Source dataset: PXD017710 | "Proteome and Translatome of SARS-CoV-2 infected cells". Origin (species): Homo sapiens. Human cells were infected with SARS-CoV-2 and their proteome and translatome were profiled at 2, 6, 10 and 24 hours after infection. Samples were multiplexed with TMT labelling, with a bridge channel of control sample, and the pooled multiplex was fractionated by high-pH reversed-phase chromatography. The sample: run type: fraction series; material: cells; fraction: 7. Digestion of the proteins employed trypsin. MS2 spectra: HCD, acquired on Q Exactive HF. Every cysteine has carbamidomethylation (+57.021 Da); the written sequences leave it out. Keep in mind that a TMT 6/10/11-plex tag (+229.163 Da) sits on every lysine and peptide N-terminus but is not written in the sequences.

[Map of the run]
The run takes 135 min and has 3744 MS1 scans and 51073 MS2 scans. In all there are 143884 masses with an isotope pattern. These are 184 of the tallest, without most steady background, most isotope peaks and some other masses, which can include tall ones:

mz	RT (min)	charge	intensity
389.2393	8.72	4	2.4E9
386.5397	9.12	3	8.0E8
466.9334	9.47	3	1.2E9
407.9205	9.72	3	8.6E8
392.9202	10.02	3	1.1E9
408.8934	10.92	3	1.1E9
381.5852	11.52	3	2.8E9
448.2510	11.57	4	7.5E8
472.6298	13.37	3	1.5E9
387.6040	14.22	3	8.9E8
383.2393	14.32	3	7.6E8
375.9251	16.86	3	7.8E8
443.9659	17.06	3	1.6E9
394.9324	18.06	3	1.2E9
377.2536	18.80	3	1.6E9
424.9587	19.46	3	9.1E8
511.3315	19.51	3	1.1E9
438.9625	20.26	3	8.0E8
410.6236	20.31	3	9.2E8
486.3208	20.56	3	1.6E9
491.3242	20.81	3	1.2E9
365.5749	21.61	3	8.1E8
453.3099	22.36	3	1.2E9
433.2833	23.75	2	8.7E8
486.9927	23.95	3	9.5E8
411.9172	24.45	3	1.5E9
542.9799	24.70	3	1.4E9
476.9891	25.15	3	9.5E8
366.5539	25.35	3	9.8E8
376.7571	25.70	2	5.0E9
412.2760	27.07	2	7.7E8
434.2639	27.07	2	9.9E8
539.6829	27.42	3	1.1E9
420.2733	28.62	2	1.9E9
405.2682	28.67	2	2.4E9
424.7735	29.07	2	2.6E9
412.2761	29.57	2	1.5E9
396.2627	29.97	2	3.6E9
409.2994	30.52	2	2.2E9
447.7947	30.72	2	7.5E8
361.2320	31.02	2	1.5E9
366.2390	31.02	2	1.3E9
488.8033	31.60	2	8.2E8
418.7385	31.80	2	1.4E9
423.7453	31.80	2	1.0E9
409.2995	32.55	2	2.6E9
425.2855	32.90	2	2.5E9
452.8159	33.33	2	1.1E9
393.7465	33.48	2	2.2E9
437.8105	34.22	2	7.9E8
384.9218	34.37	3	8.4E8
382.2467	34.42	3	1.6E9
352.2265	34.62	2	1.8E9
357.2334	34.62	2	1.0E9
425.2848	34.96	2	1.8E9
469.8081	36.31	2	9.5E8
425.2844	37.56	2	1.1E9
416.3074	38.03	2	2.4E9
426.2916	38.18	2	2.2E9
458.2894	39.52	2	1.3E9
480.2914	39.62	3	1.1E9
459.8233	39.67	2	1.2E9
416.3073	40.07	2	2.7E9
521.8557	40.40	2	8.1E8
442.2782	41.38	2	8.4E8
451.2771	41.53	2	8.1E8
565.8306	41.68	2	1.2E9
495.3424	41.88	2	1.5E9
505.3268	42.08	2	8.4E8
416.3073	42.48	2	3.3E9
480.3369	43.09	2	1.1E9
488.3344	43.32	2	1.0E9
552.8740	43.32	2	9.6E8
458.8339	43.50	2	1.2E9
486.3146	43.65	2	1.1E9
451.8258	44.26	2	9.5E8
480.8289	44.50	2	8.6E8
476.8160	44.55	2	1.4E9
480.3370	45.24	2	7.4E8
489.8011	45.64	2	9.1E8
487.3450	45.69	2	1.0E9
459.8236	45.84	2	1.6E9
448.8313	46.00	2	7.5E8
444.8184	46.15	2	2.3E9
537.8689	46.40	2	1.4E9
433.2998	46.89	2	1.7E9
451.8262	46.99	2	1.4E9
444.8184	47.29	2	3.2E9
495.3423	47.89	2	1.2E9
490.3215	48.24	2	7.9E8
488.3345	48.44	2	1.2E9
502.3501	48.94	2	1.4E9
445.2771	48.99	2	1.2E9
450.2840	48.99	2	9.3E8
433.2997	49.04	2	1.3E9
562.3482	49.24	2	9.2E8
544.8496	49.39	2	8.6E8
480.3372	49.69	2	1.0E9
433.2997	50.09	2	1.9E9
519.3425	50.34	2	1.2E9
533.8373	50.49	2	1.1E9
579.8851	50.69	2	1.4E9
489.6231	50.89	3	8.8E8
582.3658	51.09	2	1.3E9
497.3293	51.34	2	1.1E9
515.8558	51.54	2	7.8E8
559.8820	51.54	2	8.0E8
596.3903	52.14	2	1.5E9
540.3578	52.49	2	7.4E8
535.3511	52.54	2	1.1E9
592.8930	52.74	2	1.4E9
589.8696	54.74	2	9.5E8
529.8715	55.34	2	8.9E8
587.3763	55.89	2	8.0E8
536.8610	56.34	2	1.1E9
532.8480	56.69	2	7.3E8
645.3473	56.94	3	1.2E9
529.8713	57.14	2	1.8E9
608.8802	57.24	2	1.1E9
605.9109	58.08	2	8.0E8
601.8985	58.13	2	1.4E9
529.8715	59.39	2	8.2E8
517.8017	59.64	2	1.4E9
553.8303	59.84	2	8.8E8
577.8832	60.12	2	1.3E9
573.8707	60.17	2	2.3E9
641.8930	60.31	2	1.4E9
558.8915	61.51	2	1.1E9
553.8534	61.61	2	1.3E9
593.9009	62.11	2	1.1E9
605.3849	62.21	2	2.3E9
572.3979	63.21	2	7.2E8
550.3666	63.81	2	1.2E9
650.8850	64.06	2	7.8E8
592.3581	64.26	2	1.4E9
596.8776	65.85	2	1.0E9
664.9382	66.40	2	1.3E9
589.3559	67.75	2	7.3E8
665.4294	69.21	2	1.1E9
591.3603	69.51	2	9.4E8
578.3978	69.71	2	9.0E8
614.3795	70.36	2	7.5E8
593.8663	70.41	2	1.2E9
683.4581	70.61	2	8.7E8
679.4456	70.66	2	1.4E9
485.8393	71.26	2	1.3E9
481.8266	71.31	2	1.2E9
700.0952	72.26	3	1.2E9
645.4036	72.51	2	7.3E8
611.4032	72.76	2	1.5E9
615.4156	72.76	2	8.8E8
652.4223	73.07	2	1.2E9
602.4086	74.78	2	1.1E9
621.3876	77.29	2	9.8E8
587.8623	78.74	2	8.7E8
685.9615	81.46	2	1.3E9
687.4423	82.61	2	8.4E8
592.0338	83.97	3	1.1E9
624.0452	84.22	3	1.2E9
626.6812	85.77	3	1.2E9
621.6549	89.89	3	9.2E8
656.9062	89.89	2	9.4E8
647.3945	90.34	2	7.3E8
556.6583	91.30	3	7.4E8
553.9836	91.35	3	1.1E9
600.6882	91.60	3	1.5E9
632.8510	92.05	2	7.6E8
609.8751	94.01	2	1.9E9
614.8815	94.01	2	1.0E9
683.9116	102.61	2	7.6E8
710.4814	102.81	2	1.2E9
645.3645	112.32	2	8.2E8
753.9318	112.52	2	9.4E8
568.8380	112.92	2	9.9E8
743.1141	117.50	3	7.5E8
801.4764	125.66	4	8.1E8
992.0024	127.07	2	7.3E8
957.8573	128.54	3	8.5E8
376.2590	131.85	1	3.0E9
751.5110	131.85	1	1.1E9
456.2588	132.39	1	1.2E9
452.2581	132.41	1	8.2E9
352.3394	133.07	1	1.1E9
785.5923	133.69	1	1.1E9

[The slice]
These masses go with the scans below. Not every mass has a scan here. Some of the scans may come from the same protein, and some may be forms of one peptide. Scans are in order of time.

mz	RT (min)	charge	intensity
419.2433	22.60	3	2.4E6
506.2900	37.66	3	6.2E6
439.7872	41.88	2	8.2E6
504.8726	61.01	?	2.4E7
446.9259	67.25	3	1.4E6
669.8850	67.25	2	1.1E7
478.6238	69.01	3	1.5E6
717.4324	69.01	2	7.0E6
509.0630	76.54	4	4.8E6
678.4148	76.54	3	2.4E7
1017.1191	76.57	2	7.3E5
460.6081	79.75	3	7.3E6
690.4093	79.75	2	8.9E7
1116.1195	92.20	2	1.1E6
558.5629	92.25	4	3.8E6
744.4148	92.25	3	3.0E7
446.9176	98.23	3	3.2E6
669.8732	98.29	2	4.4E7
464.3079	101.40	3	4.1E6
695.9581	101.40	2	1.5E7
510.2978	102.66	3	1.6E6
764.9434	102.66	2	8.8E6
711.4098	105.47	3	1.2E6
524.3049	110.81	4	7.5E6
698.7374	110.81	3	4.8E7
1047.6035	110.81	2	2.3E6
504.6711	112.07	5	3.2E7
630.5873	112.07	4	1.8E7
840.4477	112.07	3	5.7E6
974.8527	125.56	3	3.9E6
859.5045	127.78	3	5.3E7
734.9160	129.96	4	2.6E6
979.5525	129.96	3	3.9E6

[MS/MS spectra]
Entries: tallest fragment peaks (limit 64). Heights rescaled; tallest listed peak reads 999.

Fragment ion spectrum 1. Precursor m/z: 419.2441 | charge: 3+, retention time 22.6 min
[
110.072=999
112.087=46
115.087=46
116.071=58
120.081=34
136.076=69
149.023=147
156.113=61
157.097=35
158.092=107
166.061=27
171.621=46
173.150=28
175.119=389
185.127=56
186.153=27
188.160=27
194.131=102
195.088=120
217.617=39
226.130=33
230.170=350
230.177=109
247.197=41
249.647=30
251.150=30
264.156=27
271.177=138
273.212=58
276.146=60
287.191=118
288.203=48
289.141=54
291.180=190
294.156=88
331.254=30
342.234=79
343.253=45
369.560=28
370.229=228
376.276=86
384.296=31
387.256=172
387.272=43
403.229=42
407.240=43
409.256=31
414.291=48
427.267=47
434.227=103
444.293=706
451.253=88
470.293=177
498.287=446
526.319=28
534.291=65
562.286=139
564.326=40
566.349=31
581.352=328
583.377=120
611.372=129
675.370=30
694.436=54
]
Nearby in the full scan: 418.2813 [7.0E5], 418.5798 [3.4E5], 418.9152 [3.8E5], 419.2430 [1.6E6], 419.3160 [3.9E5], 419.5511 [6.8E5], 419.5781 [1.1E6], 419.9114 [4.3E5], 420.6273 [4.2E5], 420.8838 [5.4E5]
Interpreted peaks: 175.119 = y1 +R, 288.203 = y2 +L, 387.272 = y3 +V, 444.293 = y4 +G, 581.352 = y5 +H, 291.180 = y5(2+), 694.436 = y6 +L, 287.191 = b1 +G, 434.227 = b2 +M(+15.99), 562.286 = b3 +Q, 675.370 = b4 +L, 158.092 = y1-NH3, 271.177 = y2-NH3, 427.267 = y4-NH3, 564.326 = y5-NH3, 370.229 = b2-CH4SO, 498.287 = b3-CH4SO, 611.372 = b4-CH4SO, 534.291 = a3, 157.097 = GV internal, 195.088 = HG internal, 251.150 = LH internal, 294.156 = HGV internal, 407.240 = LHGV internal, 110.072 = Imm-H, 112.087 = Imm-R-NH3, 230.170 = tag ion
Best candidate: GM(+15.99)QLHGVLR
Estimated confidence: 99%

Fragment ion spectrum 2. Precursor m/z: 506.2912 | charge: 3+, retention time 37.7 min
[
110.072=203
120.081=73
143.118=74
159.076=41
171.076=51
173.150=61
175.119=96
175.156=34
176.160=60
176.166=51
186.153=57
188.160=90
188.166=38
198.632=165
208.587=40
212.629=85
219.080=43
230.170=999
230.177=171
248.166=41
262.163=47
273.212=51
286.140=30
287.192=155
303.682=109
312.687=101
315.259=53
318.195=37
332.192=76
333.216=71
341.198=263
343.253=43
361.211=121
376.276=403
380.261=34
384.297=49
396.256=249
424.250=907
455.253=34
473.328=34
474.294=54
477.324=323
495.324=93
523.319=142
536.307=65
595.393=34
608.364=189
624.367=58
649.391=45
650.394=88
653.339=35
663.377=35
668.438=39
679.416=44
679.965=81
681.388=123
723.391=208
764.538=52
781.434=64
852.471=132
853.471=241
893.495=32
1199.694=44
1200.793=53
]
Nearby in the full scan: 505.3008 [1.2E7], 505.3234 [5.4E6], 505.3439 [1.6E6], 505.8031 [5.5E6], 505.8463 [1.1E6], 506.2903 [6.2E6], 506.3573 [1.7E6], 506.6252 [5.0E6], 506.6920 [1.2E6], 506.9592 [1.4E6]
Interpreted peaks: 376.276 = y1 +K, 477.324 = y2 +T, 608.364 = y3 +M, 723.391 = y4 +D, 893.495 = y6 +GI, 287.192 = b1 +G, 424.250 = b2 +H, 212.629 = b2(2+), 523.319 = b3 +V, 262.163 = b3(2+), 624.367 = b4 +T, 312.687 = b4(2+), 681.388 = b5 +G, 341.198 = b5(2+), 455.253 = b7(2+) +ID, 303.682 = b4-H2O(2+), 663.377 = b5-H2O, 332.192 = b5-H2O(2+), 396.256 = a2, 495.324 = a3, 159.076 = TG internal, 286.140 = GID internal, 110.072 = Imm-H, 230.170 = tag ion
Best candidate: GHVTGIDMTK
Estimated confidence: 99%

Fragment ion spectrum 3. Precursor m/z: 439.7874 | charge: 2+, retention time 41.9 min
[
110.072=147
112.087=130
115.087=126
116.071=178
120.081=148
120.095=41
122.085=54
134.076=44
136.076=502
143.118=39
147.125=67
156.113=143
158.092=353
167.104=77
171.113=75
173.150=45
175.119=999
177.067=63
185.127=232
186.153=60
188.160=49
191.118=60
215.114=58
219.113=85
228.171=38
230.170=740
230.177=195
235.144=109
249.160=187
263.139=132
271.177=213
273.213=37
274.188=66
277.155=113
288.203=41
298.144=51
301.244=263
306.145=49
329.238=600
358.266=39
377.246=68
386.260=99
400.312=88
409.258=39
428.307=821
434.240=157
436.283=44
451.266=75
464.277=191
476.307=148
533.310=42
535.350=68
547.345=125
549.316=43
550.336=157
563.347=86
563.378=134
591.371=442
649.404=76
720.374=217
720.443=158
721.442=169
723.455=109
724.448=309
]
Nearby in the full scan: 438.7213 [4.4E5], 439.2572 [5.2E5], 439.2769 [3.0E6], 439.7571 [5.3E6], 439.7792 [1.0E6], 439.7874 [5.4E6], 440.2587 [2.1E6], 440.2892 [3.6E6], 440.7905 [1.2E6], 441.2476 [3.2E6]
Interpreted peaks: none
Best candidate: unknown

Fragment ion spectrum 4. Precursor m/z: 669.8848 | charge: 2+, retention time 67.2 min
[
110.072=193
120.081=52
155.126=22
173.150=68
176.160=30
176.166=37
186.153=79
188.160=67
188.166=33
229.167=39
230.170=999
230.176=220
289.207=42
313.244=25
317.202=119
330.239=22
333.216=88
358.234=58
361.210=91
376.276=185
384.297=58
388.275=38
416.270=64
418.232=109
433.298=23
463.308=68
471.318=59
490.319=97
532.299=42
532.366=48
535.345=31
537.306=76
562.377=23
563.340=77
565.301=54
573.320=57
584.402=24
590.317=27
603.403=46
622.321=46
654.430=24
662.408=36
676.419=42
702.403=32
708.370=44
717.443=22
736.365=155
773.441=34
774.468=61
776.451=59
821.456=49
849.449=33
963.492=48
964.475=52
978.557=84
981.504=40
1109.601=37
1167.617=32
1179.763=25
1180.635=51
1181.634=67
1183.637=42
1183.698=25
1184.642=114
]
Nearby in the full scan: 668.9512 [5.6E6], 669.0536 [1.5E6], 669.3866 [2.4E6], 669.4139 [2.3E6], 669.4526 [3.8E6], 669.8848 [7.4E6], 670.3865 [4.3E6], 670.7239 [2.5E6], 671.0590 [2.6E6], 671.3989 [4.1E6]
Interpreted peaks: 376.276 = y1 +K, 490.319 = y2 +N, 603.403 = y3 +L, 717.443 = y4 +N, 774.468 = y5 +G, 978.557 = y7 +GF, 361.210 = b1 +M, 418.232 = b2 +G, 565.301 = b3 +F, 622.321 = b4 +G, 736.365 = b5 +N, 849.449 = b6 +L, 963.492 = b7 +N, 333.216 = a1, 537.306 = a3, 708.370 = a5, 821.456 = a6, 120.081 = Imm-F, 230.170 = tag ion
Best candidate: MGFGNLNK
Estimated confidence: 99%

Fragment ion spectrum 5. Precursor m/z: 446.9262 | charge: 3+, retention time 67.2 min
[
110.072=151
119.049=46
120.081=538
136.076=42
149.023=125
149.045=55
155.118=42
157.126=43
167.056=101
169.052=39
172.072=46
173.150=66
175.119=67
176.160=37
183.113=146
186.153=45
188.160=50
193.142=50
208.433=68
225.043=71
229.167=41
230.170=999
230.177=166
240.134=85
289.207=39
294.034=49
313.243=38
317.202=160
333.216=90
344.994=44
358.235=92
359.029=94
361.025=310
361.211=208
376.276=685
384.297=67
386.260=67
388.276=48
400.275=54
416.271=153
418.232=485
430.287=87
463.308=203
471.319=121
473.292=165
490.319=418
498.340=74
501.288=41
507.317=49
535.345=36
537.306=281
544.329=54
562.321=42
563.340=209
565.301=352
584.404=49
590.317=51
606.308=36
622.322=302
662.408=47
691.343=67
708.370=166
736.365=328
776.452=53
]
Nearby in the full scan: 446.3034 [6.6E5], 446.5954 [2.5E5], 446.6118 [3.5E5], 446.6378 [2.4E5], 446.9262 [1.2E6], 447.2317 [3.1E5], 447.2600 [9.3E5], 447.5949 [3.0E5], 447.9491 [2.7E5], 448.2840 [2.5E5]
The same neutral mass as scan 4, at another charge and at about the same time. Recurring here: that scan's b1, b2, b3, b4, b5, y1 and y2.
Interpreted peaks: 376.276 = y1 +K, 490.319 = y2 +N, 361.211 = b1 +M, 418.232 = b2 +G, 565.301 = b3 +F, 622.322 = b4 +G, 736.365 = b5 +N, 473.292 = y2-NH3, 333.216 = a1, 537.306 = a3, 708.370 = a5, 172.072 = GN internal, 120.081 = Imm-F, 230.170 = tag ion
Best candidate: MGFGNLNK
Estimated confidence: 99%

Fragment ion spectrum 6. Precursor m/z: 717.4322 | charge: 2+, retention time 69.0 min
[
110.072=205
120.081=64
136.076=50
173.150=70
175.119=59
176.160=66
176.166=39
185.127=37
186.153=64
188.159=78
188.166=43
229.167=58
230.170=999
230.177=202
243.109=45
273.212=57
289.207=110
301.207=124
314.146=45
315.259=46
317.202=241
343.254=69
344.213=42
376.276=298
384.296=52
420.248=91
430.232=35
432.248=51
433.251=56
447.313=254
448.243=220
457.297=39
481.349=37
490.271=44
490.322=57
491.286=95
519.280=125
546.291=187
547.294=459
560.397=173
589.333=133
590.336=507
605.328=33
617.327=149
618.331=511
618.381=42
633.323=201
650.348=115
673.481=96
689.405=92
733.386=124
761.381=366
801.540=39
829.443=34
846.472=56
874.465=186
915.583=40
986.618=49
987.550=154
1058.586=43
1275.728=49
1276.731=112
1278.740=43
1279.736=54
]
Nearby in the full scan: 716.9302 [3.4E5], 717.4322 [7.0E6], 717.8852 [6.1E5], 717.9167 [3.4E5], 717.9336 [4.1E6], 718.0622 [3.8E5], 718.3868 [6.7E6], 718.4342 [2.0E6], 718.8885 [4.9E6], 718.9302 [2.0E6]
Interpreted peaks: 376.276 = y1 +K, 447.313 = y2 +A, 560.397 = y3 +L, 673.481 = y4 +L, 801.540 = y5 +Q, 915.583 = y6 +N, 986.618 = y7 +A, 317.202 = b1 +S, 448.243 = b2 +M, 519.280 = b3 +A, 633.323 = b4 +N, 761.381 = b5 +Q, 874.465 = b6 +L, 987.550 = b7 +L, 1058.586 = b8 +A, 430.232 = b2-H2O, 289.207 = a1, 420.248 = a2, 491.286 = a3, 605.328 = a4, 733.386 = a5, 846.472 = a6, 314.146 = ANQ internal, 230.170 = tag ion
Best candidate: SMANQLLAK
Estimated confidence: 99%

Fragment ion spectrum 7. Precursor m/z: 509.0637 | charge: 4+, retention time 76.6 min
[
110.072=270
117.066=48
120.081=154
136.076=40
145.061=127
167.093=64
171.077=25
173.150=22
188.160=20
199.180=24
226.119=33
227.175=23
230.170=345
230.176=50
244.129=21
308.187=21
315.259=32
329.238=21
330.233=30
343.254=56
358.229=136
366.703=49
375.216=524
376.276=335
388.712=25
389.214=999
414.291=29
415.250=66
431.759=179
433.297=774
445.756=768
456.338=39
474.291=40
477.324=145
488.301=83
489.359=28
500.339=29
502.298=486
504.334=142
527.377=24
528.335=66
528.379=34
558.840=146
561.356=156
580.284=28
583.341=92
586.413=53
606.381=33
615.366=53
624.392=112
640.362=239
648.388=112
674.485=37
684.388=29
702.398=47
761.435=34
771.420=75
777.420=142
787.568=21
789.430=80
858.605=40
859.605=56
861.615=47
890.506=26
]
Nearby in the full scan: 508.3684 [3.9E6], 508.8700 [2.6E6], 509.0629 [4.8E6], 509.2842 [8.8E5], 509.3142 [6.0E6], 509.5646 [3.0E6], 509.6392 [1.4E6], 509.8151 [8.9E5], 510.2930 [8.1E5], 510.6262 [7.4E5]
Interpreted peaks: 376.276 = y1 +K, 433.297 = y2 +G, 504.334 = y3 +A, 561.356 = y4 +G, 648.388 = y5 +S, 358.229 = b1 +Q, 583.341 = b3 +PQ, 640.362 = b4 +G, 777.420 = b5 +H, 389.214 = b5(2+), 890.506 = b6 +L, 445.756 = b6(2+), 502.298 = b7(2+) +L, 558.840 = b8(2+) +L, 606.381 = b9-H2O(2+), 330.233 = a1, 117.066 = SG-CO internal, 145.061 = SG internal, 199.180 = LL-CO internal, 226.119 = PQ internal, 227.175 = LL internal, 244.129 = GVS internal, 110.072 = Imm-H, 230.170 = tag ion
Best candidate: QPQGHLLLIGVSGAGK
Estimated confidence: 99%
Probably mixed in: QGLSSSIFTK [z=3] - 415.250 = b2, 477.324 = y2, 528.335 = b3, 615.366 = b4, 624.392 = y3, 702.398 = b5, 789.430 = b6

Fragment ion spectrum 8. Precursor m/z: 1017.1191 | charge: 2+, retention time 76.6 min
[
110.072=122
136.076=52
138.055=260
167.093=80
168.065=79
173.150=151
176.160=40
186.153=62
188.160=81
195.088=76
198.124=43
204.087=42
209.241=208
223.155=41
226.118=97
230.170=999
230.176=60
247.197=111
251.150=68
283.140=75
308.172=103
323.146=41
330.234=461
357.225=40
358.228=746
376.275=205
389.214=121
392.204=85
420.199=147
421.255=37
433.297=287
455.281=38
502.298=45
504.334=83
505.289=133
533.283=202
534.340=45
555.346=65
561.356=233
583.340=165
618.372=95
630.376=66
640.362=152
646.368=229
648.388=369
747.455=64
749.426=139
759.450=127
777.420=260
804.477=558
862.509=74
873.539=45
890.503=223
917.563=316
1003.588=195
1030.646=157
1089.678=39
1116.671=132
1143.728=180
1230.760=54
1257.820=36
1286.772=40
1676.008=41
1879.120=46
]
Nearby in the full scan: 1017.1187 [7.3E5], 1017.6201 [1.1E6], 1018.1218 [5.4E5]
The same neutral mass as scan 7, at another charge and at about the same time. Recurring here: scan 7's b4, b5, b6, y1, y2, y3, y4 and y5.
Interpreted peaks: 376.275 = y1 +K, 433.297 = y2 +G, 504.334 = y3 +A, 561.356 = y4 +G, 648.388 = y5 +S, 747.455 = y6 +V, 804.477 = y7 +G, 917.563 = y8 +I, 1030.646 = y9 +L, 1143.728 = y10 +L, 1676.008 = y15, 358.228 = b1 +Q, 455.281 = b2 +P, 583.340 = b3 +Q, 640.362 = b4 +G, 777.420 = b5 +H, 890.503 = b6 +L, 1003.588 = b7 +L, 1116.671 = b8 +L, 1286.772 = b10 +IG, 630.376 = y5-H2O, 330.234 = a1, 555.346 = a3, 749.426 = a5, 862.509 = a6, 167.093 = GH-CO internal, 195.088 = GH internal, 198.124 = PQ-CO internal, 223.155 = HL-CO internal, 226.118 = PQ internal, 251.150 = HL internal, 283.140 = PQG internal, 308.172 = GHL internal, 323.146 = QGH internal, 420.199 = PQGH internal, 421.255 = GHLL internal, 533.283 = PQGHL internal, 646.368 = PQGHLL internal, 110.072 = Imm-H, 230.170 = tag ion
Best candidate: QPQGHLLLIGVSGAGK
Estimated confidence: 99%

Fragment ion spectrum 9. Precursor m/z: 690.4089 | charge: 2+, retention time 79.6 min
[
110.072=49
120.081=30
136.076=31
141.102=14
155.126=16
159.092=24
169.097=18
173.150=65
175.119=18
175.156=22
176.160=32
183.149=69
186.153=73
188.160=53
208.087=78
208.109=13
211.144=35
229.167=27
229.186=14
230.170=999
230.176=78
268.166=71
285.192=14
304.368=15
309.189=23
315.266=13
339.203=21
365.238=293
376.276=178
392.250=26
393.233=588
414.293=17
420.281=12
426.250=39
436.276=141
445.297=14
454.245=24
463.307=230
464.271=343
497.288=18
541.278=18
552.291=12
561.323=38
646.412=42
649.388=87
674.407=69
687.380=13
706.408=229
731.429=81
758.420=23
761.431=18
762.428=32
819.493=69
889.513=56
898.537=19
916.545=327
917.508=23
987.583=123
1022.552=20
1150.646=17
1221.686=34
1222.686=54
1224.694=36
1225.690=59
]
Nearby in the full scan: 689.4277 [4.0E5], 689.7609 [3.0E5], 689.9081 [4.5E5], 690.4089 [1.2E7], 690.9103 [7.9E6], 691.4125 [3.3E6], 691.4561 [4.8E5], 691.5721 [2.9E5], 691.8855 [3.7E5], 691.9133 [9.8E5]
Interpreted peaks: 376.276 = y1 +K, 463.307 = y2 +S, 649.388 = y3 +W, 706.408 = y4 +G, 819.493 = y5 +L, 916.545 = y6 +P, 987.583 = y7 +A, 393.233 = b1 +Y, 464.271 = b2 +A, 561.323 = b3 +P, 674.407 = b4 +L, 731.429 = b5 +G, 917.508 = b6 +W, 445.297 = y2-H2O, 898.537 = y6-H2O, 365.238 = a1, 436.276 = a2, 646.412 = a4, 889.513 = a6, 141.102 = AP-CO internal, 169.097 = AP internal, 183.149 = PL-CO internal, 211.144 = PL internal, 268.166 = PLG internal, 339.203 = APLG internal, 454.245 = PLGW internal, 541.278 = PLGWS internal, 136.076 = Imm-Y, 159.092 = Imm-W, 230.170 = tag ion
Best candidate: YAPLGWSK
Estimated confidence: 99%

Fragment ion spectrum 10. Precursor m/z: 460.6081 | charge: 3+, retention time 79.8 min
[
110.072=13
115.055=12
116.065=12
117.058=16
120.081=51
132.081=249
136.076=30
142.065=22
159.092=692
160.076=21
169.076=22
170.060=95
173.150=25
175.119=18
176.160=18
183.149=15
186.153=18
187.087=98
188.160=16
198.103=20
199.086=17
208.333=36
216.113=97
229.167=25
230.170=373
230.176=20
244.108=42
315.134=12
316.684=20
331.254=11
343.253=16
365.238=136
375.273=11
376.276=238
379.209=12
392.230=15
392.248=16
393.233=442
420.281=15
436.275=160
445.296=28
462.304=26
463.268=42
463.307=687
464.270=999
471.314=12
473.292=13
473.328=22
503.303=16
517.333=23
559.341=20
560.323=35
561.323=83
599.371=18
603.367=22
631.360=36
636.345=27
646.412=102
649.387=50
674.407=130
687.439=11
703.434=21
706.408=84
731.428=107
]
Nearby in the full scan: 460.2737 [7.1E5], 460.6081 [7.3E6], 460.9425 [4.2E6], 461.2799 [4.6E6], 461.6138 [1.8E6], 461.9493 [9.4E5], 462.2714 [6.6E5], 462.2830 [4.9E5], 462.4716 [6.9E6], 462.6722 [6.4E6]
Same neutral mass as scan 9, at another charge and at about the same time. Shared peaks include scan 9's b2, b3, b4, b5, y1, y2, y3 and y4.
Interpreted peaks: 376.276 = y1 +K, 463.307 = y2 +S, 649.387 = y3 +W, 706.408 = y4 +G, 393.233 = b1 +Y, 464.270 = b2 +A, 561.323 = b3 +P, 674.407 = b4 +L, 731.428 = b5 +G, 445.296 = y2-H2O, 316.684 = y3-NH3(2+), 365.238 = a1, 436.275 = a2, 646.412 = a4, 703.434 = a5, 216.113 = GW-CO internal, 244.108 = GW internal, 136.076 = Imm-Y, 159.092 = Imm-W, 230.170 = tag ion
Best candidate: YAPLGWSK
Estimated confidence: 99%

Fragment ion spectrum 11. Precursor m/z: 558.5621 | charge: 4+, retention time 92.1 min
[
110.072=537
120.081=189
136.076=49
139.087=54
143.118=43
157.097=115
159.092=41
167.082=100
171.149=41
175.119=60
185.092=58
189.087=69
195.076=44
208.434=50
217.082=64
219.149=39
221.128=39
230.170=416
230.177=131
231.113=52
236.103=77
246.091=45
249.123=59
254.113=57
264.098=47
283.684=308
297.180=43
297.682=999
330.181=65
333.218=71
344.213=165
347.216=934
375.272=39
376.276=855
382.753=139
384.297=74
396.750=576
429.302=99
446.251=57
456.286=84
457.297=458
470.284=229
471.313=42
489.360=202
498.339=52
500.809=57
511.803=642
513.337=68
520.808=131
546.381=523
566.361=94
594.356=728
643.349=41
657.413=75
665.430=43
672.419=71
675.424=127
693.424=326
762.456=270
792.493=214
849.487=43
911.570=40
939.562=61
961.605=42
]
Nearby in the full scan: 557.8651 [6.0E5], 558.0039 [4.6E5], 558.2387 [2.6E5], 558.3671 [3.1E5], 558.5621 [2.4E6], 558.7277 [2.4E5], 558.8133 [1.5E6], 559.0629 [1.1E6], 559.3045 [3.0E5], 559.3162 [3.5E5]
Interpreted peaks: 376.276 = y1 +K, 489.360 = y2 +L, 546.381 = y3 +G, 675.424 = y4 +E, 762.456 = y5 +S, 849.487 = y6 +S, 344.213 = b1 +N, 457.297 = b2 +L, 594.356 = b3 +H, 297.682 = b3(2+), 693.424 = b4 +V, 347.216 = b4(2+), 792.493 = b5 +V, 396.750 = b5(2+), 939.562 = b6 +F, 470.284 = b6(2+), 520.808 = b7(2+) +T, 643.349 = b9(2+) +MN, 657.413 = y4-H2O, 511.803 = b7-H2O(2+), 429.302 = a2, 566.361 = a3, 665.430 = a4, 911.570 = a6, 157.097 = PS-CO internal, 167.082 = PS-H2O internal, 185.092 = PS internal, 189.087 = SE-CO internal, 217.082 = SE internal, 221.128 = FT-CO internal, 231.113 = FT-H2O internal, 246.091 = MN internal, 249.123 = FT internal, 110.072 = Imm-H, 120.081 = Imm-F, 230.170 = tag ion
Best candidate: NLHVVFTMNPSSEGLK
Estimated confidence: 99%

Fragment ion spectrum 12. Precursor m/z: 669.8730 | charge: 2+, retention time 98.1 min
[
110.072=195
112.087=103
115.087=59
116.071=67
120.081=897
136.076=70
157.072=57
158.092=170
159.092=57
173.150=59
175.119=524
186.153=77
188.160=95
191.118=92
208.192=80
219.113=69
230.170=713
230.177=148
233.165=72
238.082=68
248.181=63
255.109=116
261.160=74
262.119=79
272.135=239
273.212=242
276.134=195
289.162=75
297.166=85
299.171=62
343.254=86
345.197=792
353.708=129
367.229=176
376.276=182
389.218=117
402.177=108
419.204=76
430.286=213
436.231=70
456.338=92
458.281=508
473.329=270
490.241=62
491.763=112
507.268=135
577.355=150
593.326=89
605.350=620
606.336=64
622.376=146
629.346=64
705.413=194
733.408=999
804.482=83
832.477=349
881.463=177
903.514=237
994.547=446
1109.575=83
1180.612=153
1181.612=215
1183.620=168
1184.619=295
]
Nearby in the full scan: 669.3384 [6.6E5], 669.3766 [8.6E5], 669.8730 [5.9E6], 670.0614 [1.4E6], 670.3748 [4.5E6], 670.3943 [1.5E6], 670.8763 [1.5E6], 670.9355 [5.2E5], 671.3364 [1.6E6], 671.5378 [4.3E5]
Interpreted peaks: 175.119 = y1 +R, 289.162 = y2 +N, 436.231 = y3 +F, 507.268 = y4 +A, 606.336 = y5 +V, 881.463 = y7 +FQ, 994.547 = y8 +L, 345.197 = b1 +D, 458.281 = b2 +L, 605.350 = b3 +F, 733.408 = b4 +Q, 832.477 = b5 +V, 903.514 = b6 +A, 158.092 = y1-NH3, 272.135 = y2-NH3, 419.204 = y3-NH3, 490.241 = y4-NH3, 430.286 = a2, 577.355 = a3, 705.413 = a4, 804.482 = a5, 191.118 = AF-CO internal, 219.113 = AF internal, 233.165 = LF-CO internal, 261.160 = LF internal, 262.119 = FN internal, 276.134 = FQ internal, 299.171 = QVA internal, 389.218 = LFQ internal, 112.087 = Imm-R-NH3, 120.081 = Imm-F, 230.170 = tag ion
Best candidate: DLFQVAFNR
Estimated confidence: 99%

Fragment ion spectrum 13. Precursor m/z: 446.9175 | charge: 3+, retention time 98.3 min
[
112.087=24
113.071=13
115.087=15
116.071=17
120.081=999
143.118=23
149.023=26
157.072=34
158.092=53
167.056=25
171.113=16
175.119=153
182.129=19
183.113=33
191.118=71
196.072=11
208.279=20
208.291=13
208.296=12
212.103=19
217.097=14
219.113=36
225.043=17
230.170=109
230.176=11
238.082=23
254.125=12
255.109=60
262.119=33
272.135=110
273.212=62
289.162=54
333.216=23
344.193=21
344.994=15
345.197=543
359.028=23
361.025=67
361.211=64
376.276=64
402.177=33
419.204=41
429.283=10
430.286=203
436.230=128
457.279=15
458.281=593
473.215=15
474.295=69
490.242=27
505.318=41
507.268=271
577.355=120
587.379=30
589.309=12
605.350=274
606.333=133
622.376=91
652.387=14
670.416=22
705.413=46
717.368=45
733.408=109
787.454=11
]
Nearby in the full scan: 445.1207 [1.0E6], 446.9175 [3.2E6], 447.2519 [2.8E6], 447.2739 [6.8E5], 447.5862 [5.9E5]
The same neutral mass as scan 12, at another charge and at about the same time. Recurring here: scan 12's b2, b3, b4, y1, y2, y3, y4 and y5.
Interpreted peaks: 175.119 = y1 +R, 289.162 = y2 +N, 436.230 = y3 +F, 507.268 = y4 +A, 606.333 = y5 +V, 345.197 = b1 +D, 458.281 = b2 +L, 605.350 = b3 +F, 733.408 = b4 +Q, 158.092 = y1-NH3, 272.135 = y2-NH3, 419.204 = y3-NH3, 490.242 = y4-NH3, 589.309 = y5-NH3, 717.368 = y6-NH3, 430.286 = a2, 577.355 = a3, 705.413 = a4, 143.118 = VA-CO internal, 171.113 = VA internal, 191.118 = AF-CO internal, 219.113 = AF internal, 262.119 = FN internal, 112.087 = Imm-R-NH3, 120.081 = Imm-F, 230.170 = tag ion
Best candidate: DLFQVAFNR
Estimated confidence: 99%

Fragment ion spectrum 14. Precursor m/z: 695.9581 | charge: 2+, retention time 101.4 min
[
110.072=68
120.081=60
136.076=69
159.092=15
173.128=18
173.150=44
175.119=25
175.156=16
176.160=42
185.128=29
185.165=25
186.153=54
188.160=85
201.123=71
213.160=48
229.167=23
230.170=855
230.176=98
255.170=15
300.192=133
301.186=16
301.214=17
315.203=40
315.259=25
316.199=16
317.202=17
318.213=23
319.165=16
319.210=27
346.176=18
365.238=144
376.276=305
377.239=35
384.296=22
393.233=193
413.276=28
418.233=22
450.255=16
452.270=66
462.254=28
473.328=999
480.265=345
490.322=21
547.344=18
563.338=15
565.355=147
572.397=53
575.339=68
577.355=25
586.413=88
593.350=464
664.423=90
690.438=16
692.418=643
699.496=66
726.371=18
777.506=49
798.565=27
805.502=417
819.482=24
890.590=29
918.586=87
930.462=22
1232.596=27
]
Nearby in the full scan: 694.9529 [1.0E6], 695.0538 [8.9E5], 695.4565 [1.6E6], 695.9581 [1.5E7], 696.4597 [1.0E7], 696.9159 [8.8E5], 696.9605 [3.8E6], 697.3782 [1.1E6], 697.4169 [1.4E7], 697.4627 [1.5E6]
Interpreted peaks: 376.276 = y1 +K, 473.328 = y2 +P, 586.413 = y3 +I, 699.496 = y4 +I, 798.565 = y5 +V, 393.233 = b1 +Y, 480.265 = b2 +S, 593.350 = b3 +L, 692.418 = b4 +V, 805.502 = b5 +I, 918.586 = b6 +I, 462.254 = b2-H2O, 575.339 = b3-H2O, 365.238 = a1, 452.270 = a2, 565.355 = a3, 664.423 = a4, 777.506 = a5, 890.590 = a6, 173.128 = SL-CO internal, 185.165 = LV-CO internal, 201.123 = SL internal, 213.160 = LV internal, 300.192 = SLV internal, 413.276 = SLVI internal, 136.076 = Imm-Y, 230.170 = tag ion
Best candidate: YSLVIIPK
Estimated confidence: 85%
Competing matches: YSLVLIPK, 15%
Mass alone cannot separate the I and L versions.

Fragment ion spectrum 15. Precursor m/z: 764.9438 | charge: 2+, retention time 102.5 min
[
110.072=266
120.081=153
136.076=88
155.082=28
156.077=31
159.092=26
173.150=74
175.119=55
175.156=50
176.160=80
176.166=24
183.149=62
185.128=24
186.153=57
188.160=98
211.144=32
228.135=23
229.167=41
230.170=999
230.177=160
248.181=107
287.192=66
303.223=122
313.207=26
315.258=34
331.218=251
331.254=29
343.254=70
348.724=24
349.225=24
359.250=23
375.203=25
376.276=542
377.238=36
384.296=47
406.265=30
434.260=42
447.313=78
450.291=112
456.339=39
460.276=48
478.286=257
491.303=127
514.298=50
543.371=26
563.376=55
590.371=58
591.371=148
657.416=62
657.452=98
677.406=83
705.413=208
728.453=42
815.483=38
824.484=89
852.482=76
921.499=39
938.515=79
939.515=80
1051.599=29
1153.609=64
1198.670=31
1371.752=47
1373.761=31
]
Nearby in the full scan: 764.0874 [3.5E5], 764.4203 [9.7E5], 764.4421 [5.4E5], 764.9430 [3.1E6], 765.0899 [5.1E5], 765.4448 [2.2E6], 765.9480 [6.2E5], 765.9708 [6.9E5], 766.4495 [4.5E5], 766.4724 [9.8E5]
Interpreted peaks: 376.276 = y1 +K, 491.303 = y2 +D, 590.371 = y3 +V, 677.406 = y4 +S, 938.515 = y6 +NF, 1051.599 = y7 +L, 1198.670 = y8 +F, 331.218 = b1 +T, 478.286 = b2 +F, 591.371 = b3 +L, 705.413 = b4 +N, 852.482 = b5 +F, 939.515 = b6 +S, 1153.609 = b8 +VD, 359.250 = y1-NH3, 460.276 = b2-H2O, 921.499 = b6-H2O, 303.223 = a1, 450.291 = a2, 563.376 = a3, 824.484 = a5, 228.135 = LN internal, 375.203 = FLN internal, 120.081 = Imm-F, 230.170 = tag ion
Best candidate: TFLNFSVDK
Estimated confidence: 99%

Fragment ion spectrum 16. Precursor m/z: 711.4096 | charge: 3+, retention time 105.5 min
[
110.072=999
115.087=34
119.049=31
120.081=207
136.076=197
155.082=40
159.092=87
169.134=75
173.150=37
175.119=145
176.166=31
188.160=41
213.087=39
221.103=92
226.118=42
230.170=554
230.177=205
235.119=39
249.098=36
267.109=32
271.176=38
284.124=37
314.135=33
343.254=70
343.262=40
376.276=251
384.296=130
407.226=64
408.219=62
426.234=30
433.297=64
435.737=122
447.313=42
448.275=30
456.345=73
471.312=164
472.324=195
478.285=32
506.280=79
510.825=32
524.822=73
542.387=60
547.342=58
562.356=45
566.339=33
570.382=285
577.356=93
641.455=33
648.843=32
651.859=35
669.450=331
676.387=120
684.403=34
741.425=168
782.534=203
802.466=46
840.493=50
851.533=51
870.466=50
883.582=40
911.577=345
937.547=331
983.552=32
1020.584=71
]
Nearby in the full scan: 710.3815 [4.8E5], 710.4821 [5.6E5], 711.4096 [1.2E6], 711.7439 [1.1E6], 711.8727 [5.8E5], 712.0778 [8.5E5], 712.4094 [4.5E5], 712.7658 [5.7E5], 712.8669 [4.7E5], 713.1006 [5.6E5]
Interpreted peaks: 175.119 = y1 +R, 472.324 = y4 +AIL, 684.403 = y6 +PD, 741.425 = y7 +G, 840.493 = y8 +V, 937.547 = y9 +P, 343.254 = b1 +L, 471.312 = b2 +Q, 570.382 = b3 +V, 669.450 = b4 +V, 782.534 = b5 +L, 911.577 = b6 +E, 524.822 = b7(2+) +H, 271.176 = y2-NH3, 1020.584 = y10-CH4SO, 542.387 = a3, 641.455 = a4, 883.582 = a6, 155.082 = GP internal, 213.087 = PD internal, 249.098 = EH-H2O internal, 267.109 = EH internal, 284.124 = PDA internal, 110.072 = Imm-H, 230.170 = tag ion
Best candidate: LQVVLEHM(+15.99)PVGPDAILR
Estimated confidence: 99%

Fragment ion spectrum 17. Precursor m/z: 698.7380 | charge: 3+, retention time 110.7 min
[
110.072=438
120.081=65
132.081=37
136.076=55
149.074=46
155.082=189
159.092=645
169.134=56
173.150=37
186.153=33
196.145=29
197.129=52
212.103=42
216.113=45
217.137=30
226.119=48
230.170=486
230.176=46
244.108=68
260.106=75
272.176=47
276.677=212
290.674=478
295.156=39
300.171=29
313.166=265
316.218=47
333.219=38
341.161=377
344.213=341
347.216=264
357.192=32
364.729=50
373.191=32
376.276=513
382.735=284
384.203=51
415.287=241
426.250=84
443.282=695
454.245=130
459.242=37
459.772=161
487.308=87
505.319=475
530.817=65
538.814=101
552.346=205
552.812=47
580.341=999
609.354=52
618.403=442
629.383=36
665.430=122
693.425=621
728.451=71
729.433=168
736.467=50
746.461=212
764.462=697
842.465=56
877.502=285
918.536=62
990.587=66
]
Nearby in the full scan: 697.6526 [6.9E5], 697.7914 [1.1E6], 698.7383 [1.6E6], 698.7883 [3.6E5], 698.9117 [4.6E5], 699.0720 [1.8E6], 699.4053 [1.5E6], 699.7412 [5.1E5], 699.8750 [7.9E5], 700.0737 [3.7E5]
Interpreted peaks: 376.276 = y1 +K, 505.319 = y2 +E, 618.403 = y3 +L, 746.461 = y4 +Q, 877.502 = y5 +M, 990.587 = y6 +L, 344.213 = b1 +N, 443.282 = b2 +V, 580.341 = b3 +H, 290.674 = b3(2+), 693.425 = b4 +L, 347.216 = b4(2+), 764.462 = b5 +A, 382.735 = b5(2+), 918.536 = b7 +PG, 459.772 = b7(2+), 552.812 = b8(2+) +W, 609.354 = b9(2+) +L, 487.308 = y2-H2O, 728.451 = y4-H2O, 729.433 = y4-NH3, 364.729 = y4-H2O(2+), 316.218 = a1, 415.287 = a2, 552.346 = a3, 665.430 = a4, 736.467 = a5, 155.082 = PG internal, 216.113 = GW-CO internal, 226.119 = APG internal, 244.108 = GW internal, 260.106 = MQ internal, 272.176 = WL-CO internal, 300.171 = WL internal, 341.161 = PGW internal, 357.192 = GWL internal, 373.191 = LMQ internal, 454.245 = PGWL internal, 110.072 = Imm-H, 159.092 = Imm-W, 230.170 = tag ion
Best candidate: NVHLAPGWLMQLEK
Estimated confidence: 99%

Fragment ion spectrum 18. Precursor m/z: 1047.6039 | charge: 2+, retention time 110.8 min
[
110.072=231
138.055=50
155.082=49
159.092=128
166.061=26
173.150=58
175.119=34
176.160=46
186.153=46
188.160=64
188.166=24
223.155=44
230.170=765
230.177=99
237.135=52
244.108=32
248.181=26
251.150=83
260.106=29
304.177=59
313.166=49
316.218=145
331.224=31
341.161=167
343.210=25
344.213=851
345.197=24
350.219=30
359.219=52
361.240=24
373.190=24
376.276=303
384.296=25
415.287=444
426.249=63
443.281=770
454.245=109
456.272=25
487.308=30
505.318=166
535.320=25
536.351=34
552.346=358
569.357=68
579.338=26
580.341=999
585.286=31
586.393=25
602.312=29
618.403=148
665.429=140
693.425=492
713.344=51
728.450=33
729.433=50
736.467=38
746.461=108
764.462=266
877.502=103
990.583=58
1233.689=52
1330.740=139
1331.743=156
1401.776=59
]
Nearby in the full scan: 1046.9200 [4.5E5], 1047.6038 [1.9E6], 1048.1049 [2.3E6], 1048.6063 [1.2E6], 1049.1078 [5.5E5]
The same neutral mass as scan 17, at another charge and at about the same time. The peaks in common include that scan's b4, b5, y1, y2, y3, y4, y5 and y6.
Interpreted peaks: 376.276 = y1 +K, 505.318 = y2 +E, 618.403 = y3 +L, 746.461 = y4 +Q, 877.502 = y5 +M, 990.583 = y6 +L, 1233.689 = y8 +GW, 1330.740 = y9 +P, 1401.776 = y10 +A, 344.213 = b1 +N, 443.281 = b2 +V, 580.341 = b3 +H, 693.425 = b4 +L, 764.462 = b5 +A, 487.308 = y2-H2O, 728.450 = y4-H2O, 729.433 = y4-NH3, 316.218 = a1, 415.287 = a2, 552.346 = a3, 665.429 = a4, 736.467 = a5, 155.082 = PG internal, 223.155 = HL-CO internal, 237.135 = VH internal, 244.108 = GW internal, 251.150 = HL internal, 260.106 = MQ internal, 341.161 = PGW internal, 350.219 = VHL internal, 373.190 = LMQ internal, 454.245 = PGWL internal, 585.286 = PGWLM internal, 713.344 = PGWLMQ internal, 110.072 = Imm-H, 159.092 = Imm-W, 230.170 = tag ion, 1331.743 = y9+i
Best candidate: NVHLAPGWLMQLEK
Estimated confidence: 99%

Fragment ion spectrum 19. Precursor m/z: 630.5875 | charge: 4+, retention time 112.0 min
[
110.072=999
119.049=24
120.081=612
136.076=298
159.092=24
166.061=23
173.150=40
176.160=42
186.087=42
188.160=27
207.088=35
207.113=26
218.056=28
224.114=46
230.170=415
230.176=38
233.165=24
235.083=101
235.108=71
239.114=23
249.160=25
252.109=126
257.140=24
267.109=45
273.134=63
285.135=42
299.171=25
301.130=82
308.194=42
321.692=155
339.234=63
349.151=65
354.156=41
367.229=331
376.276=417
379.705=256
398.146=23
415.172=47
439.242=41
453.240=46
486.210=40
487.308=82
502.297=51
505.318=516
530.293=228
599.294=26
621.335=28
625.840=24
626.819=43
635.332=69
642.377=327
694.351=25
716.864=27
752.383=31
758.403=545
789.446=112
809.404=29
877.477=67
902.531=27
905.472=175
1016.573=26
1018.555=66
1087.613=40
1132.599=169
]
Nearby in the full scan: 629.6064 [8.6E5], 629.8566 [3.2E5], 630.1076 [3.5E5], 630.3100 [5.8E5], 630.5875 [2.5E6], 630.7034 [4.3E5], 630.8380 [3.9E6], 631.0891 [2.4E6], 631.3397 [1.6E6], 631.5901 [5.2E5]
Interpreted peaks: 376.276 = y1 +K, 505.318 = y2 +E, 642.377 = y3 +H, 321.692 = y3(2+), 789.446 = y4 +F, 902.531 = y5 +L, 1016.573 = y6 +N, 1087.613 = y7 +A, 625.840 = y8(2+) +Y, 367.229 = b1 +H, 530.293 = b2 +Y, 758.403 = b4 +LD, 379.705 = b4(2+), 905.472 = b5 +F, 453.240 = b5(2+), 1018.555 = b6 +I, 1132.599 = b7 +N, 635.332 = b8(2+) +H, 716.864 = b9(2+) +Y, 752.383 = b10(2+) +A, 809.404 = b11(2+) +N, 487.308 = y2-H2O, 626.819 = b8-NH3(2+), 339.234 = a1, 502.297 = a2, 877.477 = a5, 186.087 = AN internal, 207.113 = YA-CO internal, 224.114 = NH-CO internal, 235.108 = YA internal, 239.114 = HE-CO internal, 252.109 = NH internal, 257.140 = FH-CO internal, 267.109 = HE internal, 273.134 = HY-CO internal, 285.135 = FH internal, 299.171 = ANL internal, 301.130 = HY internal, 349.151 = YAN internal, 415.172 = NHY internal, 486.210 = NHYA internal, 110.072 = Imm-H, 120.081 = Imm-F, 136.076 = Imm-Y, 230.170 = tag ion
Best candidate: HYLDFINHYANLFHEK
Estimated confidence: 99%

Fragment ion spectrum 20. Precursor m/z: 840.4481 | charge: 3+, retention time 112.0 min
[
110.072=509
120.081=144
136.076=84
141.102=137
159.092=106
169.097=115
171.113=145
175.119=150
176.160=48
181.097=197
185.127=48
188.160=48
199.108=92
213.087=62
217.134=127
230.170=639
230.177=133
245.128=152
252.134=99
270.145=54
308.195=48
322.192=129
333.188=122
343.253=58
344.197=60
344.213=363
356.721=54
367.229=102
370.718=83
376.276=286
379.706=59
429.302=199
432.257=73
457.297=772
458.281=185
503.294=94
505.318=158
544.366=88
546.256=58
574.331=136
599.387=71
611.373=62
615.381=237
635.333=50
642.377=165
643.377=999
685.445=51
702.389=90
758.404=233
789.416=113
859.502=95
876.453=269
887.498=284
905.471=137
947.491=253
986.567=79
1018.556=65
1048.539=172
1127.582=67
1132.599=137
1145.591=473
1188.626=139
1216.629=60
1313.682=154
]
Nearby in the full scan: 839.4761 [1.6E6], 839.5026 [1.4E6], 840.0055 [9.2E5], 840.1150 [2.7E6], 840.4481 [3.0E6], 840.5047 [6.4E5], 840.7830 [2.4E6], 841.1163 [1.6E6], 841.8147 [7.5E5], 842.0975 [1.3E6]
Same neutral mass as scan 19, in a different charge state and at about the same time. The peaks in common include scan 19's b4(2+), b5, b6, b7, b8(2+), y1, y2 and y3.
Interpreted peaks: 376.276 = y1 +K, 505.318 = y2 +E, 642.377 = y3 +H, 367.229 = b1 +H, 643.377 = b3 +YL, 322.192 = b3(2+), 758.404 = b4 +D, 379.706 = b4(2+), 905.471 = b5 +F, 1018.556 = b6 +I, 1132.599 = b7 +N, 635.333 = b8(2+) +H, 615.381 = a3, 110.072 = Imm-H, 120.081 = Imm-F, 136.076 = Imm-Y, 230.170 = tag ion
Best candidate: HYLDFINHYANLFHEK
Estimated confidence: 99%

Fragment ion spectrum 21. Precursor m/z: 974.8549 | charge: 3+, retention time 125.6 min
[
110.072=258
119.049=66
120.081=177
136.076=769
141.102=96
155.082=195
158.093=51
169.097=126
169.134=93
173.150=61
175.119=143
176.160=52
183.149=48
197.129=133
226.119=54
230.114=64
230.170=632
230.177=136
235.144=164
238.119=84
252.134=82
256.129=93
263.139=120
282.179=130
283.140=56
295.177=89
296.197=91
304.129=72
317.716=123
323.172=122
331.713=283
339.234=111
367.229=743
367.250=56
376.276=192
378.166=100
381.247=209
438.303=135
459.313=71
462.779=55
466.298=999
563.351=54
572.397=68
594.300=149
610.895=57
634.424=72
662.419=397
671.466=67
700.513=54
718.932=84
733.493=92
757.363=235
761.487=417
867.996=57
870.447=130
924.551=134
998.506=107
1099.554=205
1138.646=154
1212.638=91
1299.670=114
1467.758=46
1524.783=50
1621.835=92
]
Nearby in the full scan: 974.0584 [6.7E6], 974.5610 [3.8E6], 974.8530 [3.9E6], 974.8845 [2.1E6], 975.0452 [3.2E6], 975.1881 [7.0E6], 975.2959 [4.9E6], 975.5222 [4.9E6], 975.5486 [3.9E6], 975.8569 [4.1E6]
Interpreted peaks: 175.119 = y1 +R, 594.300 = y5, 757.363 = y6 +Y, 870.447 = y7 +I, 998.506 = y8 +Q, 1099.554 = y9 +T, 1212.638 = y10 +L, 1299.670 = y11 +S, 1467.758 = y13 +PA, 1524.783 = y14 +G, 1621.835 = y15 +P, 367.229 = b1 +H, 466.298 = b2 +V, 563.351 = b3 +P, 282.179 = b3(2+), 662.419 = b4 +V, 331.713 = b4(2+), 761.487 = b5 +V, 381.247 = b5(2+), 924.551 = b6 +Y, 462.779 = b6(2+), 1138.646 = b8 +VD, 158.093 = y1-NH3, 339.234 = a1, 438.303 = a2, 634.424 = a4, 733.493 = a5, 141.102 = PA-CO internal, 155.082 = PG internal, 169.097 = PA internal, 169.134 = VP-CO internal, 197.129 = VP internal, 226.119 = GPA internal, 230.114 = TQ internal, 235.144 = VY-CO internal, 238.119 = PAS-H2O internal, 252.134 = PGP internal, 256.129 = PAS internal, 263.139 = VY internal, 296.197 = VPV internal, 323.172 = PGPA internal, 378.166 = YVD internal, 110.072 = Imm-H, 120.081 = Imm-F, 136.076 = Imm-Y, 230.170 = tag ion
Best candidate: HVPVVYVDYPGPASLTQIYGTFNR
Estimated confidence: 99%

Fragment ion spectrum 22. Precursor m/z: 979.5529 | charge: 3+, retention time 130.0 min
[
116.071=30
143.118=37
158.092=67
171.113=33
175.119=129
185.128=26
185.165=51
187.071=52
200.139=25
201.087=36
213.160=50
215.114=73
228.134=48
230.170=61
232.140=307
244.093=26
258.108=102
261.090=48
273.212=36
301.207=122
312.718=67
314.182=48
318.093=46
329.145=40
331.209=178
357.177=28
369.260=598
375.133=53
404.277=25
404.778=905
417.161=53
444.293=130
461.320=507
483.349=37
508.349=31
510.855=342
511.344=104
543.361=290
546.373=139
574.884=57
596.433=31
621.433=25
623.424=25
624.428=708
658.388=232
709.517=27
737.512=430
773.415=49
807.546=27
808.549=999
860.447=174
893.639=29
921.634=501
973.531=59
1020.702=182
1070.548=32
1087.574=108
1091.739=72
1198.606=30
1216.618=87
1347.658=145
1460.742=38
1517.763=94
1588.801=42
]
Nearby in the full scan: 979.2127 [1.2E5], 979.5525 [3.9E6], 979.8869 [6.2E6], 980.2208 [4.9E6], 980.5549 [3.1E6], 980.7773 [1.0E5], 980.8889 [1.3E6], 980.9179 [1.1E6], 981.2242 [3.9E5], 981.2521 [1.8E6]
Interpreted peaks: 175.119 = y1 +R, 232.140 = y2 +G, 331.209 = y3 +V, 444.293 = y4 +I, 543.361 = y5 +V, 658.388 = y6 +D, 773.415 = y7 +D, 860.447 = y8 +S, 973.531 = y9 +I, 1087.574 = y10 +N, 1216.618 = y11 +E, 1347.658 = y12 +M, 1460.742 = y13 +I, 1517.763 = y14 +G, 1588.801 = y15 +A, 301.207 = b1 +A, 511.344 = b3 +PI, 624.428 = b4 +L, 737.512 = b5 +L, 808.549 = b6 +A, 921.634 = b7 +L, 1020.702 = b8 +V, 1091.739 = b9 +A, 158.092 = y1-NH3, 215.114 = y2-NH3, 314.182 = y3-NH3, 1070.548 = y10-NH3, 1198.606 = y11-H2O, 273.212 = a1, 483.349 = a3, 596.433 = a4, 709.517 = a5, 893.639 = a7, 143.118 = VA-CO internal, 171.113 = VA internal, 185.128 = LA internal, 185.165 = LV-CO internal, 187.071 = GE internal, 200.139 = NI-CO internal, 201.087 = EA internal, 213.160 = LV internal, 228.134 = NI internal, 244.093 = EN internal, 258.108 = AGE internal, 261.090 = ME internal, 318.093 = SDD internal, 329.145 = AGEA internal, 357.177 = ENI internal, 375.133 = MEN internal, 417.161 = SDDV internal, 508.349 = PILLA internal, 621.433 = PILLAL internal, 230.170 = tag ion
Best candidate: APILLALVAGEAAGIMENISDDVIVGR
Estimated confidence: 99%

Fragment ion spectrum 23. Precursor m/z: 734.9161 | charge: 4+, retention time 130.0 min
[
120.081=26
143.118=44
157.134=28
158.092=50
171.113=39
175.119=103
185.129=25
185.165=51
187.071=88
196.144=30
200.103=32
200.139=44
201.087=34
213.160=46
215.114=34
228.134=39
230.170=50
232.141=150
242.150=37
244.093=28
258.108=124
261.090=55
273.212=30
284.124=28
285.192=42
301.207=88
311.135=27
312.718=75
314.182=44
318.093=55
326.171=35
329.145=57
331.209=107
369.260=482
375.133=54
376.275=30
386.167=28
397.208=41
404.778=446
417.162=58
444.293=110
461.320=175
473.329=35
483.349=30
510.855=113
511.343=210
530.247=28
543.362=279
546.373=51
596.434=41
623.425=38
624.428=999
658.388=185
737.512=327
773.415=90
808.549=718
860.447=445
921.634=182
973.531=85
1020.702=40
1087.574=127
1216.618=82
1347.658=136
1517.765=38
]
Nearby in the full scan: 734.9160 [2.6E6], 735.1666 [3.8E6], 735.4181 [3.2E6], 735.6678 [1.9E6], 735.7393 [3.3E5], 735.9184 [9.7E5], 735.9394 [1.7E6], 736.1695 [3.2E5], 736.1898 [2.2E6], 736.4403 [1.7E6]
The same neutral mass as scan 22, in a different charge state and at about the same time. Shared peaks include scan 22's y6, y7, y8, y9, y10, y11, y12 and y14.
Interpreted peaks: 175.119 = y1 +R, 232.141 = y2 +G, 331.209 = y3 +V, 444.293 = y4 +I, 543.362 = y5 +V, 658.388 = y6 +D, 773.415 = y7 +D, 860.447 = y8 +S, 973.531 = y9 +I, 1087.574 = y10 +N, 1216.618 = y11 +E, 1347.658 = y12 +M, 1517.765 = y14 +GI, 301.207 = b1 +A, 511.343 = b3 +PI, 624.428 = b4 +L, 737.512 = b5 +L, 808.549 = b6 +A, 921.634 = b7 +L, 1020.702 = b8 +V, 158.092 = y1-NH3, 215.114 = y2-NH3, 314.182 = y3-NH3, 273.212 = a1, 483.349 = a3, 596.434 = a4, 143.118 = VA-CO internal, 157.134 = LA-CO internal, 171.113 = VA internal, 185.129 = LA internal, 185.165 = LV-CO internal, 187.071 = GE internal, 200.103 = AAG internal, 200.139 = NI-CO internal, 201.087 = EA internal, 213.160 = LV internal, 228.134 = NI internal, 242.150 = AGI internal, 244.093 = EN internal, 258.108 = AGE internal, 261.090 = ME internal, 318.093 = SDD internal, 329.145 = AGEA internal, 375.133 = MEN internal, 417.162 = SDDV internal, 230.170 = tag ion
Best candidate: APILLALVAGEAAGIMENISDDVIVGR
Estimated confidence: 99%

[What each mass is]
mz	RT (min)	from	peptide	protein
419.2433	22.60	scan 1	GM(+15.99)QLHGVLR	ESYT1
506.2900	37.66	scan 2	GHVTGIDMTK	AS3MT
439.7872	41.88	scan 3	no label	-
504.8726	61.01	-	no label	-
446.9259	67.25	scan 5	MGFGNLNK	KDM1A
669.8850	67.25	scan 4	MGFGNLNK	KDM1A
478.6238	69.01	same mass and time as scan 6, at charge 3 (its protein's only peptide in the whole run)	SMANQLLAK	MICAL2 (rests on one peptide)
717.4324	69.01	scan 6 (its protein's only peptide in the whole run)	SMANQLLAK	MICAL2 (rests on one peptide)
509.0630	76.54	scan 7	QPQGHLLLIGVSGAGK	DYNC1H1
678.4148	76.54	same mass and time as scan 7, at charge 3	QPQGHLLLIGVSGAGK	DYNC1H1
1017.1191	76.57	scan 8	QPQGHLLLIGVSGAGK	DYNC1H1
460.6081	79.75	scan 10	YAPLGWSK	DYNC1H1
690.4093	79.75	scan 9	YAPLGWSK	DYNC1H1
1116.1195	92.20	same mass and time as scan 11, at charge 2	NLHVVFTMNPSSEGLK	DYNC1H1
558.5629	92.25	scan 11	NLHVVFTMNPSSEGLK	DYNC1H1
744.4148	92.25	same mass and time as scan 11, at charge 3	NLHVVFTMNPSSEGLK	DYNC1H1
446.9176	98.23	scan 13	DLFQVAFNR	DYNC1H1
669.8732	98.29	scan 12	DLFQVAFNR	DYNC1H1
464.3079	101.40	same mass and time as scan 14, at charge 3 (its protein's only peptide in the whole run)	YSLVIIPK	MPC2 (or a close relative) (rests on one peptide)
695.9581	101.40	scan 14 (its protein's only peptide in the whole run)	YSLVIIPK	MPC2 (or a close relative) (rests on one peptide)
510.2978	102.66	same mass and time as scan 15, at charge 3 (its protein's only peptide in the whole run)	TFLNFSVDK	ANXA9 (rests on one peptide)
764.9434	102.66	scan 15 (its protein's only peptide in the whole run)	TFLNFSVDK	ANXA9 (rests on one peptide)
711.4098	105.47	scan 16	LQVVLEHM(+15.99)PVGPDAILR	BAG6
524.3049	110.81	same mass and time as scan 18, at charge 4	NVHLAPGWLMQLEK	DYNC1H1
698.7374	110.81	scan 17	NVHLAPGWLMQLEK	DYNC1H1
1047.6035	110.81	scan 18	NVHLAPGWLMQLEK	DYNC1H1
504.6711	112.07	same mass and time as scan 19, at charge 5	HYLDFINHYANLFHEK	DYNC1H1
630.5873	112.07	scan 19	HYLDFINHYANLFHEK	DYNC1H1
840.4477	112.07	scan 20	HYLDFINHYANLFHEK	DYNC1H1
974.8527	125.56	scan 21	HVPVVYVDYPGPASLTQIYGTFNR	DYNC1H1
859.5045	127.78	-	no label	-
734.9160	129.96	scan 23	APILLALVAGEAAGIMENISDDVIVGR	KDM1A
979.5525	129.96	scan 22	APILLALVAGEAAGIMENISDDVIVGR	KDM1A

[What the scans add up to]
- Scans 4, 5, 22 and 23: 2 peptides of Lysine-specific histone demethylase 1A (KDM1A, O60341). These scans cover residues 654-661 and 700-726 of its 852 residues.
- Scans 7, 8, 9, 10, 11, 12, 13, 17, 18, 19, 20 and 21: 7 peptides of Cytoplasmic dynein 1 heavy chain 1 (DYNC1H1, Q14204). These scans cover residues 2730-2753, 2928-2943, 3061-3076, 3175-3190, 3862-3870, 4098-4111 and 4196-4203 of its 4646 residues.